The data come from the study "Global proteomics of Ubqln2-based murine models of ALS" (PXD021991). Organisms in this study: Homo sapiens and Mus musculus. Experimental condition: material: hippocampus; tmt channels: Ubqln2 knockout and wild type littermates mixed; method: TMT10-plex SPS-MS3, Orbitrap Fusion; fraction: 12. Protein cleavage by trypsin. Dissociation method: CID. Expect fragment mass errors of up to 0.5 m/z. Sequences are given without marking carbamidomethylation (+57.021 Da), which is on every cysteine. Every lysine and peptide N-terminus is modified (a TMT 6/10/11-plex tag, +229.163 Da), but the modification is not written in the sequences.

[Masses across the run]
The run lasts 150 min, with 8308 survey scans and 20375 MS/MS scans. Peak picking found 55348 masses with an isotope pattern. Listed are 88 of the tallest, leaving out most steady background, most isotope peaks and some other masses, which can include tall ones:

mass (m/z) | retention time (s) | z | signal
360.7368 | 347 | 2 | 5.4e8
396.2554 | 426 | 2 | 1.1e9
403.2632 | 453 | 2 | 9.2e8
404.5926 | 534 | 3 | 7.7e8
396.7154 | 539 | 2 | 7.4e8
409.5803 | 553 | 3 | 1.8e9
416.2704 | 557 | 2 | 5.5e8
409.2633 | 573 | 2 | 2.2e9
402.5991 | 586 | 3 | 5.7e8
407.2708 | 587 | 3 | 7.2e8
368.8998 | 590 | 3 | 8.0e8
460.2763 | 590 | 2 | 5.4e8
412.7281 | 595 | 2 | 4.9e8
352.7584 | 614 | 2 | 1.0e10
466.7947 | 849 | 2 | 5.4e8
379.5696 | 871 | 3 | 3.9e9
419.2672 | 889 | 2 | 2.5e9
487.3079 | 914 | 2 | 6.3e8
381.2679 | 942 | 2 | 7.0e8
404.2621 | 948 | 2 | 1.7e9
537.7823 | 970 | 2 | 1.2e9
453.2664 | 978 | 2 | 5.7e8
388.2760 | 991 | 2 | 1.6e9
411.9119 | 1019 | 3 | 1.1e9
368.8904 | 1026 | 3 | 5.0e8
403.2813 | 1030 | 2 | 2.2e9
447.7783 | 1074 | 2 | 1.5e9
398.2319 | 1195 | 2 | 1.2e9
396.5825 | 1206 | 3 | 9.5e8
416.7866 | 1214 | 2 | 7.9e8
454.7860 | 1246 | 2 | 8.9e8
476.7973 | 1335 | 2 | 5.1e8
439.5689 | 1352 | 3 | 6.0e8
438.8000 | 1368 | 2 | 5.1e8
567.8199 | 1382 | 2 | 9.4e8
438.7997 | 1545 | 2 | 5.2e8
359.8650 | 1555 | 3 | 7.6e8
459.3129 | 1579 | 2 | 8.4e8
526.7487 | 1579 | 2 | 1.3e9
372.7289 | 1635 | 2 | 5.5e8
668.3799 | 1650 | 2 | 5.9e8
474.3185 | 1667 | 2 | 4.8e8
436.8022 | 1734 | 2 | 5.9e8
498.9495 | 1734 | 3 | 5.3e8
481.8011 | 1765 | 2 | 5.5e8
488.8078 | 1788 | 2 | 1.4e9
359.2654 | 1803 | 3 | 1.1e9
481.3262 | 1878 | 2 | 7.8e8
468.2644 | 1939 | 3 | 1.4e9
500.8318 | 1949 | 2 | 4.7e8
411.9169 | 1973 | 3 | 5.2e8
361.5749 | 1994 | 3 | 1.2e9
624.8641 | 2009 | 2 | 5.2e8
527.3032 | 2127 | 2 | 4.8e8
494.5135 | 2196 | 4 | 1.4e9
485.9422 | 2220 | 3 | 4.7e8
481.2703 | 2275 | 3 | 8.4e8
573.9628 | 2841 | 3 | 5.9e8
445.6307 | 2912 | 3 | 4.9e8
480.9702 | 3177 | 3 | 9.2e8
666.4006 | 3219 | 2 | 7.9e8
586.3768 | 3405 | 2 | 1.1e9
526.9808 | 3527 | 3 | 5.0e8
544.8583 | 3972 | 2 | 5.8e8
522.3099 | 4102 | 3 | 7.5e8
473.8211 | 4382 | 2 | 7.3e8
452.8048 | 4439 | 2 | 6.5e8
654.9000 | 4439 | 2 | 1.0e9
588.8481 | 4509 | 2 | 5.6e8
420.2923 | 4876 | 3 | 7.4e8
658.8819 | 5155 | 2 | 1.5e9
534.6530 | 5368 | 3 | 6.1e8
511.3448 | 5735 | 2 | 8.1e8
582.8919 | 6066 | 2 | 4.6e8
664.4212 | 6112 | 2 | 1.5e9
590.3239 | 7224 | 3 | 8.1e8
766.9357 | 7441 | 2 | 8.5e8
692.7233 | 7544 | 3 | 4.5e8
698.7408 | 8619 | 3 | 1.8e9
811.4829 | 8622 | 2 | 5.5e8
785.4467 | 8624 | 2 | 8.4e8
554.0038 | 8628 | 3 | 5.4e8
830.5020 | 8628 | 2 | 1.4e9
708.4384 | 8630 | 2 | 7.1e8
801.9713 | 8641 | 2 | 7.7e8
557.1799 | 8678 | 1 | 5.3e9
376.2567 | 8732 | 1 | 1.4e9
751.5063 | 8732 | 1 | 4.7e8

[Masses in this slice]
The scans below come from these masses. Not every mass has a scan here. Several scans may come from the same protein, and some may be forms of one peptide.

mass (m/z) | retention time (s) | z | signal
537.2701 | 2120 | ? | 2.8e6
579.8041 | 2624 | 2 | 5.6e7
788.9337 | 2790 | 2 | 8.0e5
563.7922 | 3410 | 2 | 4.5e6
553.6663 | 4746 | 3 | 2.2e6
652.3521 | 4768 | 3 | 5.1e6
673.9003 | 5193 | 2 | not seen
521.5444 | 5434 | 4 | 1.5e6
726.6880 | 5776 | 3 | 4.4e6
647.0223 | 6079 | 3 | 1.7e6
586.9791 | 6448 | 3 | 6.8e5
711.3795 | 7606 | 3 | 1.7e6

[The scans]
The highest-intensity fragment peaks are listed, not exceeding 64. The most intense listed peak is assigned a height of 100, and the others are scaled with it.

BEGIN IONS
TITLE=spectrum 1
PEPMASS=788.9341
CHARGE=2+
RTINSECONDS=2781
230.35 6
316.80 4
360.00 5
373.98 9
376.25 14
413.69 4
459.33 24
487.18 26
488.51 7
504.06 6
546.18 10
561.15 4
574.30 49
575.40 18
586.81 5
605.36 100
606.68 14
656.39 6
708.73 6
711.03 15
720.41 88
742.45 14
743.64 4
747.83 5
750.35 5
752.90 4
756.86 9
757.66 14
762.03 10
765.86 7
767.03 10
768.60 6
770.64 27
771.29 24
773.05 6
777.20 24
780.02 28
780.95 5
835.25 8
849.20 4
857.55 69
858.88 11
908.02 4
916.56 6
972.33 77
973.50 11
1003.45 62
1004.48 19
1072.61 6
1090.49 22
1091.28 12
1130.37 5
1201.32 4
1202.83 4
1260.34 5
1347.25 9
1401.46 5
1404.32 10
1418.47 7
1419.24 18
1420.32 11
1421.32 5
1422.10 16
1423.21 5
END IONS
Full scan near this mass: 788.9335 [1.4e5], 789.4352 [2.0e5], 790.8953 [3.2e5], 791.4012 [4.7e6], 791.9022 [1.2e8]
Rank 1: SGLSPAN(deam)DTGAK
Reliability: firm
Lower-ranked matches: n/a
Source protein: Glycylpeptide N-tetradecanoyltransferase 1 (Nmt1, O70310)
Marked peaks:
y1+ 376.25
a3+ 459.33
b3+ 487.18
y9++ or a4+ 546.18
b4+ 574.30
b4+ M+1 575.40
y4+ 605.36
y5+ 720.41
b6+ 742.45
b6+ M+1 743.64
p-H2O++ 780.02
b7+ 857.55
b8+ 972.33
b8+ M+1 973.50
y8+ 1003.45
y8+ M+1 1004.48
y9-H2O+ 1072.61
y9+ 1090.49

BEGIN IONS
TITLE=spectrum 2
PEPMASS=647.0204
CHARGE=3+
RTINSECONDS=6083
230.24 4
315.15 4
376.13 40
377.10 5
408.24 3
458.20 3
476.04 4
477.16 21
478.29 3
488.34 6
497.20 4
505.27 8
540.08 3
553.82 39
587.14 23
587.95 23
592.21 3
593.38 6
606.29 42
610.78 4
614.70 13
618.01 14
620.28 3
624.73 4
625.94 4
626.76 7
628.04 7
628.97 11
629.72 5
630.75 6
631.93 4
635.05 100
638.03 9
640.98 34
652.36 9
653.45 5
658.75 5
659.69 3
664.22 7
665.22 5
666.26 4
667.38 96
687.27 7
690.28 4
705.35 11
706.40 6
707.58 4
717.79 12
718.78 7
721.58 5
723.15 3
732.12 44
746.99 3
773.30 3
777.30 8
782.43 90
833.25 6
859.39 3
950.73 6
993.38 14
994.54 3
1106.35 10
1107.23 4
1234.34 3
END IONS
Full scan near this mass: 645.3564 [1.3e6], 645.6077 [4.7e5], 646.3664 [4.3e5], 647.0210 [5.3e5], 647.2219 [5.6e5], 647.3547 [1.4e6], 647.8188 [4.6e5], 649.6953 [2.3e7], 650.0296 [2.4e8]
Rank 1: METSVSEIQVETK
Reliability: firm
Lower-ranked matches: n/a
Source protein: A-kinase anchor protein 5 (Akap5, D3YVF0)
Marked peaks:
y1+ 376.13
y1+ M+1 377.10
y2+ 477.16
y2+ M+1 478.29
b7++ 497.20
b8++ 553.82
y3+ 606.29
b9++ 618.01
p-H2O+++ 640.98
b10++ 667.38
y4-H2O+ 687.27
y4+ 705.35
y4+ M+1 706.40
b11++ 732.12
b12-H2O++ 773.30
b5+ 777.30
b12++ 782.43
b7+ 993.38
b7+ M+1 994.54
b8+ 1106.35
b8+ M+1 1107.23

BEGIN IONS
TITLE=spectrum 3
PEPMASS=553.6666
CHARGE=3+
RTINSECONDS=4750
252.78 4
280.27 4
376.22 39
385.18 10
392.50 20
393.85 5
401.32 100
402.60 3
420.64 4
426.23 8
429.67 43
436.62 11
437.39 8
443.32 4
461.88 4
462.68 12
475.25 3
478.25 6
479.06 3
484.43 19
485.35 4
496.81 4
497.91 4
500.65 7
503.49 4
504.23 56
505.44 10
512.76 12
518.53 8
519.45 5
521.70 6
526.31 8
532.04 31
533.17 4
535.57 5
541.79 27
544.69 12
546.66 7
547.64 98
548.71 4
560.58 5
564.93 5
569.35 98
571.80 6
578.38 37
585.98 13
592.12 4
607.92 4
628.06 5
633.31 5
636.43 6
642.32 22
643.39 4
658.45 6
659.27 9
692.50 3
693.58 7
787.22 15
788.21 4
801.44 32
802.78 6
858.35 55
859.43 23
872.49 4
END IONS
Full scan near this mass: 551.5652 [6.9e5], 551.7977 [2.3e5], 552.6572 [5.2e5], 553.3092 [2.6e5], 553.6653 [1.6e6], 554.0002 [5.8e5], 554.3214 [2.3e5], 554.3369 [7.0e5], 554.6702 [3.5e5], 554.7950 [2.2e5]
Rank 1: LQSTQAPSLQK
Reliability: firm
Lower-ranked matches: n/a
Source protein: Sorting nexin-13 (Snx13, Q6PHS6)
Marked peaks:
y1+ 376.22
b5-H2O++ 385.18
y5++ 401.32
b6++ 429.67
y6++ 436.62
y2+ 504.23
b8-H2O++ 512.76
b8++ 521.70
p-H2O+++ 547.64
b9-H2O++ 569.35
b9++ 578.38
y9-H2O++ 585.98
b4-NH3+ or b10++ 642.32
b4+ 659.27
b5+ 787.22
b5+ M+1 788.21
y5+ 801.44
b6+ 858.35
b6+ M+1 859.43
y6+ 872.49

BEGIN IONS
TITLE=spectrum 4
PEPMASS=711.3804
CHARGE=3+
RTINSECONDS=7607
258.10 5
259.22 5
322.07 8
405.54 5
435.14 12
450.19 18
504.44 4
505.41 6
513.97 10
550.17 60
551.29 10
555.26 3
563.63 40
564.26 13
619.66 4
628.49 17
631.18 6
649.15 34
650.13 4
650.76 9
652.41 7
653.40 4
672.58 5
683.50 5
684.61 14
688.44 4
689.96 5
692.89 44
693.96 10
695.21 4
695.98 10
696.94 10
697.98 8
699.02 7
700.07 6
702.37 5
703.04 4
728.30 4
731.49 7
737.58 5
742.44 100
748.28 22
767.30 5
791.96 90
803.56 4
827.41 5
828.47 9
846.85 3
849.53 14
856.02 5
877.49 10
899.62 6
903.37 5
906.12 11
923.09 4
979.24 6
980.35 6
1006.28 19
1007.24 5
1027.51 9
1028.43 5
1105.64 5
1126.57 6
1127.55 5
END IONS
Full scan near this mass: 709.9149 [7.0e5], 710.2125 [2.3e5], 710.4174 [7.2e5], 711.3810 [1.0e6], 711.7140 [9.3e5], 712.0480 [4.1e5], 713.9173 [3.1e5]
Rank 1: LQQTQAQVEEVVDIM(ox)R
Reliability: firm
Lower-ranked matches: n/a
Source protein: Vesicle-associated membrane protein 1 (Vamp1, Q62442)
Marked peaks:
y2+ 322.07
y3+ 435.14
b6++ 450.19
y4+ 550.17
y4+ M+1 551.29
b8++ 563.63
b9++ 628.49
y5-H2O+ 631.18
y5+ 649.15
y5+ M+1 650.13
b10++ 692.89
b11++ 742.44
y6+ 748.28
y13++ 767.30
b12++ 791.96
b5+ 828.47
b13++ 849.53
y7+ 877.49
b6+ 899.62
b14++ 906.12
y8+ 1006.28
y8+ M+1 1007.24
b7+ 1027.51
b7+ M+1 1028.43
y9+ 1105.64
b8+ 1126.57
b8+ M+1 1127.55

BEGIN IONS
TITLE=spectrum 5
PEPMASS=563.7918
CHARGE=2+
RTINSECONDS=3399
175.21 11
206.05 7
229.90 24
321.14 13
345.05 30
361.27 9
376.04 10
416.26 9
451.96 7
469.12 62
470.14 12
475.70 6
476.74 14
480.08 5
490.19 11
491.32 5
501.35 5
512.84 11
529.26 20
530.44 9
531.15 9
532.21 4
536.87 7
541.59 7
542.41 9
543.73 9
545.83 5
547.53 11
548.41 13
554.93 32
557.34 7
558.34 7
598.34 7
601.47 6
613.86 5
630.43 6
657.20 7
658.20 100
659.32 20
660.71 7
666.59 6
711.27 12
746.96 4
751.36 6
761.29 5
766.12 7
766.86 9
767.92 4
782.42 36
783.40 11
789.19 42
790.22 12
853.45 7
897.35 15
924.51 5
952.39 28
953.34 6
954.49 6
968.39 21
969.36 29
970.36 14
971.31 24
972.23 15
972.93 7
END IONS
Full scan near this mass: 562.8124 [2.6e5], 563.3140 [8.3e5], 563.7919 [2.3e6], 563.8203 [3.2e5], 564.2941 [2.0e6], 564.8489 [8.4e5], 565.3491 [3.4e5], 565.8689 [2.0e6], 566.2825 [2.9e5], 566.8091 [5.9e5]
Rank 1: DALEMYR
Reliability: firm
Lower-ranked matches: n/a
Source protein: Diacylglycerol kinase iota (Dgki, D3YWQ0)
Marked peaks:
y1+ 175.21
y2-NH3+ 321.14
b1+ 345.05
b2+ 416.26
y3+ 469.12
y3+ M+1 470.14
a3+ 501.35
b3+ 529.26
b3+ M+1 530.44
p-H2O++ 554.93
y4+ 598.34
b4+ 658.20
b4+ M+1 659.32
y5+ 711.27
a5+ 761.29
y6+ 782.42
y6+ M+1 783.40
b5+ 789.19
b5+ M+1 790.22
b6+ 952.39
b6+ M+1 953.34

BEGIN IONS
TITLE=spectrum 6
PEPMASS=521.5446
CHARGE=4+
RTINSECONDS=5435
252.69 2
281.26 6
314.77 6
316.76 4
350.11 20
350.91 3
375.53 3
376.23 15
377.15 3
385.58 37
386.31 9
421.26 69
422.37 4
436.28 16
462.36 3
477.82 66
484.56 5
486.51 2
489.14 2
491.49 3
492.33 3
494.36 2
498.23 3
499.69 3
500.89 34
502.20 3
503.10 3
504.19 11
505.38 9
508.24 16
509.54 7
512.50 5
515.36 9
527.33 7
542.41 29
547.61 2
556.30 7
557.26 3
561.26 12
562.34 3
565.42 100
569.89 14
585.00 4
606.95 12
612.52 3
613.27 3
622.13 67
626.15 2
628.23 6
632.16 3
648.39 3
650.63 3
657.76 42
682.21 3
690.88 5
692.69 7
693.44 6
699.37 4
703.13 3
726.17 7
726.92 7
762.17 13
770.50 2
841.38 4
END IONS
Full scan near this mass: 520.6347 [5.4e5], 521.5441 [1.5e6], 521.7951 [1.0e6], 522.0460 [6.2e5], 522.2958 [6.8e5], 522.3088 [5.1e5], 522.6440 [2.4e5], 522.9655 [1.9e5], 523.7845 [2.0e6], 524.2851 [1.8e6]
Rank 1: GAGAAAAAALEEPAAAGQK
Reliability: firm
Lower-ranked matches: n/a
Source protein: Diacylglycerol kinase iota (Dgki, D3YWQ0)
Marked peaks:
b7++ 350.11
y1+ 376.23
y1+ M+1 377.15
b9++ 421.26
y7++ 436.28
b10++ 477.82
y8++ 500.89
y2+ 504.19
b11++ 542.41
y3+ 561.26
y3+ M+1 562.34
y9++ 565.42
b12++ 606.95
y10++ 622.13
b6+ 628.23
y11++ 657.76
b7+ 699.37
b16++ 762.17
b8+ 770.50
b9+ 841.38

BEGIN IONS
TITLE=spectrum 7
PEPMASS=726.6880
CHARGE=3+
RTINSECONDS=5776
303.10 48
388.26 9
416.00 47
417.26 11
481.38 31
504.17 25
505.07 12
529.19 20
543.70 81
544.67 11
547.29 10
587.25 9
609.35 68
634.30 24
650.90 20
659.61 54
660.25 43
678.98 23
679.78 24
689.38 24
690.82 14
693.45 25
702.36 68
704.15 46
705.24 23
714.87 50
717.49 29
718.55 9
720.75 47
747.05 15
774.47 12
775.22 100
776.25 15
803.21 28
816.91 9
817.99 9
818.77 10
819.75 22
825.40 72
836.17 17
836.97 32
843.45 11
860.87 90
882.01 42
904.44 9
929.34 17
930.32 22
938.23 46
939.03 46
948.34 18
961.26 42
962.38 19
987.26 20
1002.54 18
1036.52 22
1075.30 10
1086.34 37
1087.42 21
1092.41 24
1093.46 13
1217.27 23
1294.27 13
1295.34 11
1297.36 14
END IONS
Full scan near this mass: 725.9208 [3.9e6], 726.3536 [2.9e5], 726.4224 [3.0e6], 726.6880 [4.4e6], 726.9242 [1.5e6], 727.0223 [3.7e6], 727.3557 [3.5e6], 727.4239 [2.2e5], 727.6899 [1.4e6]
Rank 1: GSNTDAPDVMTGNCLLQR
Reliability: firm
Lower-ranked matches: n/a
Source protein: Rabankyrin-5 (Ankfy1, Q810B6)
Marked peaks:
y2+ 303.10
y3+ 416.00
y8++ 481.38
y4+ 529.19
b9++ 543.70
b10++ 609.35
b11-H2O++ 650.90
b11++ 659.61
y5+ 689.38
y12++ 702.36
b5+ 704.15
b5+ M+1 705.24
p-H2O+++ 720.75
b6+ 775.22
b6+ M+1 776.25
y6+ 803.21
b14++ 825.40
b15++ 882.01
b16-H2O++ 929.34
b16++ 938.23
y8+ 961.26
y8+ M+1 962.38
b8+ 987.26
b17++ 1002.54
b9+ 1086.34
b9+ M+1 1087.42
y9+ 1092.41
y9+ M+1 1093.46
b10+ 1217.27

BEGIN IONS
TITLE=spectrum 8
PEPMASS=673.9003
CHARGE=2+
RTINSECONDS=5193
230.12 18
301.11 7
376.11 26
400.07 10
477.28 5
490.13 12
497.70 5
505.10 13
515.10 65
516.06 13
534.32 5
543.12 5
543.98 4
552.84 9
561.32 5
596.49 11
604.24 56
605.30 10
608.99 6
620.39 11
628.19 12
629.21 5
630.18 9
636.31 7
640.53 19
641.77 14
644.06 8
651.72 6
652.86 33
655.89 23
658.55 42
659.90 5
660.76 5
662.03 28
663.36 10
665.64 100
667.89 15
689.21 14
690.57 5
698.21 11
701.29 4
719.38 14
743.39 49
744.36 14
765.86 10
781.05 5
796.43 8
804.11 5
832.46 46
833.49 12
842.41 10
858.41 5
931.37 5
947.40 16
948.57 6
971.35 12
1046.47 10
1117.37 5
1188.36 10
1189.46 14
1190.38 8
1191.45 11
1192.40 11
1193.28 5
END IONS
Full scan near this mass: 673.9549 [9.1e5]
Rank 1: AVDIDVEK
Reliability: firm
Lower-ranked matches: n/a
Source protein: Phosphatidylinositol 4-phosphate 3-kinase C2 domain-containing subunit alpha (Pik3c2a, Q61194)
Marked peaks:
b1+ 301.11
y1+ 376.11
b2+ 400.07
y2+ 505.10
b3+ 515.10
b3+ M+1 516.06
y3+ 604.24
y3+ M+1 605.30
b4+ 628.19
b4+ M+1 629.21
p-NH3++ 665.64
y4-H2O+ 701.29
y4+ 719.38
b5+ 743.39
b5+ M+1 744.36
y5+ 832.46
y5+ M+1 833.49
b6+ 842.41
y6+ 947.40
y6+ M+1 948.57
b7+ 971.35
y7+ 1046.47

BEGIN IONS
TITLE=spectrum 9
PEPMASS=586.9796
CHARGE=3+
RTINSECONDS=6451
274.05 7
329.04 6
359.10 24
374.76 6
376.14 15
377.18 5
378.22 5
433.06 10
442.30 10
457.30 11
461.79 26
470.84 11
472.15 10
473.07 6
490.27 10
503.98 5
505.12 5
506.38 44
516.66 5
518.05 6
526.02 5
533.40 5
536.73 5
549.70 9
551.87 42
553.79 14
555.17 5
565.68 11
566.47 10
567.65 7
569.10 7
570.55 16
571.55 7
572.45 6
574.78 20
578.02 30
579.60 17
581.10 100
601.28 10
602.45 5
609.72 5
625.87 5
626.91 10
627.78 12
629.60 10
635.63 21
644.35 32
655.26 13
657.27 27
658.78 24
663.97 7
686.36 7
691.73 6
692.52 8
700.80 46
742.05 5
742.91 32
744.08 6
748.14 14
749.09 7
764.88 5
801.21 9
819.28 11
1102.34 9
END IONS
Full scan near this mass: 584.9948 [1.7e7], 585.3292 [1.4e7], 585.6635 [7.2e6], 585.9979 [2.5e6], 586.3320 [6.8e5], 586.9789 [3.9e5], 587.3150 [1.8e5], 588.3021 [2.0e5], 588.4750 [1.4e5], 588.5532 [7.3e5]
Rank 1: SNPEPSVAFELPSR
Reliability: good
Lower-ranked matches: n/a
Source protein: Myelin-associated glycoprotein (Mag, P20917)
Marked peaks:
y3+ 359.10
y6++ 374.76
b7-H2O++ 461.79
b7++ 470.84
y4+ 472.15
b8++ 506.38
y10++ 551.87
b9++ 579.60
p-H2O+++ 581.10
y5+ 601.28
y5+ M+1 602.45
b10++ 644.35
b4+ 657.27
b11-H2O++ 691.73
b11++ 700.80
y6+ 748.14
y6+ M+1 749.09
y7+ 819.28
y10+ 1102.34

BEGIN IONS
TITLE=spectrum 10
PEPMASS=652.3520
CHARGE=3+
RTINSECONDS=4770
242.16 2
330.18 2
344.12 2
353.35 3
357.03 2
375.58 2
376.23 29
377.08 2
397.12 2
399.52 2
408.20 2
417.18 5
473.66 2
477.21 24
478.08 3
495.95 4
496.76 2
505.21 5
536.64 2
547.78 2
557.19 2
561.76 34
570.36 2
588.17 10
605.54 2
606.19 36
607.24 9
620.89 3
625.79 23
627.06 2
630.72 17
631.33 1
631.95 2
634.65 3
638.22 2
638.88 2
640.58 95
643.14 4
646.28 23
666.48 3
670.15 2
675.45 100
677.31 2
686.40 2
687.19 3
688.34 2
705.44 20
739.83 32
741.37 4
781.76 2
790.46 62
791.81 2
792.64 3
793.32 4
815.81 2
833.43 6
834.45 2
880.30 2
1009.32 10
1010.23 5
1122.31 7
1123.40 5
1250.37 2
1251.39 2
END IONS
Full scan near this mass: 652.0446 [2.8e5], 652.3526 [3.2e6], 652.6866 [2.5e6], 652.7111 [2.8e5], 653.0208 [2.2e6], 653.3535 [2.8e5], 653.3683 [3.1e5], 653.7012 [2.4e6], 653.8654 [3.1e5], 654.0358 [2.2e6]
Relative to scan 2, the neutral mass is about 15.99 Da heavier. The peaks in common include scan 2's y1+, y2+, y3+ and y4+. Shifted by that mass, divided by the ion's charge: that scan's b5+ to 793.32, b7+ to 1009.32, b7++ to 505.21, b8++ to 561.76, b9++ to 625.79.
Rank 1: M(ox)ETSVSEIQVETK
Reliability: firm
Lower-ranked matches: n/a
Source protein: A-kinase anchor protein 5 (Akap5, D3YVF0)
Marked peaks:
y4++ 353.35
y1+ 376.23
y5++ 417.18
y6++ 473.66
y2+ 477.21
y2+ M+1 478.08
b7++ 505.21
b8++ 561.76
y3-H2O+ 588.17
y3+ 606.19
b9++ 625.79
p-H2O+++ 646.28
b10++ 675.45
y4+ 705.44
b11++ 739.83
b12++ 790.46
b5+ 793.32
y5+ 833.43
y5+ M+1 834.45
b7+ 1009.32
b7+ M+1 1010.23

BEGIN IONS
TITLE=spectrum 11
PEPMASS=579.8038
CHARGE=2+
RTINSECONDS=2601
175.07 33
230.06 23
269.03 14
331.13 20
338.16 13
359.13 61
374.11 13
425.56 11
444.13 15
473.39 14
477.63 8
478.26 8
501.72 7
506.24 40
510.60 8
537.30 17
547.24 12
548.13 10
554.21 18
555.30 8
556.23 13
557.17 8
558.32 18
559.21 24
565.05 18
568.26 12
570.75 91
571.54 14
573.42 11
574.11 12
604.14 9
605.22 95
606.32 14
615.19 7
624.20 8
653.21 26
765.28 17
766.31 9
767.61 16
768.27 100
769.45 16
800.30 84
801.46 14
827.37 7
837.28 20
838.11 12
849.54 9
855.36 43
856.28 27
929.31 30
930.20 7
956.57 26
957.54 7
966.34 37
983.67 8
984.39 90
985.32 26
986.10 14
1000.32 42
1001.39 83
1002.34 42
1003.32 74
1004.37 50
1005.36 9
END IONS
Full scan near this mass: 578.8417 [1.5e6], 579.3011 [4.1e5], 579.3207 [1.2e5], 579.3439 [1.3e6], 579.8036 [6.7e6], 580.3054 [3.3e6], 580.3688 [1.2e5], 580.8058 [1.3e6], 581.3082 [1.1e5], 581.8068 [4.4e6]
Rank 1: EFVYSER
Reliability: firm
Lower-ranked matches: n/a
Source protein: Myelin-associated glycoprotein (Mag, P20917)
Marked peaks:
y1+ 175.07
a1+ 331.13
b1+ 359.13
y3-NH3+ 374.11
a2+ 478.26
b2+ 506.24
y4+ 554.21
y4+ M+1 555.30
p-H2O++ 570.75
b3+ 605.22
b3+ M+1 606.32
y5+ 653.21
b4+ 768.27
b4+ M+1 769.45
y6+ 800.30
y6+ M+1 801.46
a5+ 827.37
b5-H2O+ 837.28
b5-H2O+ M+1 838.11
b5+ 855.36
b5+ M+1 856.28
b6+ 984.39
b6+ M+1 985.32

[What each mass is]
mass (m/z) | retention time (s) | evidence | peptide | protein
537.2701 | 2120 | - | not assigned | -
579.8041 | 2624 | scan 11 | EFVYSER | Mag
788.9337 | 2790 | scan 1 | SGLSPAN(deam)DTGAK | Nmt1
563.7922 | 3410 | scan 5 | DALEMYR | Dgki
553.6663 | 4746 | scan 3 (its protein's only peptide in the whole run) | LQSTQAPSLQK | Snx13 (rests on one peptide)
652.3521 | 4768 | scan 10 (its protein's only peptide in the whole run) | M(ox)ETSVSEIQVETK | Akap5 (rests on one peptide)
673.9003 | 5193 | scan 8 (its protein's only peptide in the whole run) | AVDIDVEK | Pik3c2a (rests on one peptide)
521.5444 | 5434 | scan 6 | GAGAAAAAALEEPAAAGQK | Dgki
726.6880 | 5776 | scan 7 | GSNTDAPDVMTGNCLLQR | Ankfy1
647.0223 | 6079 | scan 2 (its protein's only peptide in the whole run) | METSVSEIQVETK | Akap5 (rests on one peptide)
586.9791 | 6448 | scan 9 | SNPEPSVAFELPSR | Mag
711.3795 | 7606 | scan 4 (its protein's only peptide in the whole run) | LQQTQAQVEEVVDIM(ox)R | Vamp1 (rests on one peptide)

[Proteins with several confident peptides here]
- Scans 5 and 6: 2 peptides of Diacylglycerol kinase iota (Dgki, D3YWQ0). These scans cover residues 89-107 and 411-417 of its 1050 residues.
- Scans 9 and 11: 2 peptides of Myelin-associated glycoprotein (Mag, P20917). These scans cover residues 436-449 and 459-465 of its 627 residues.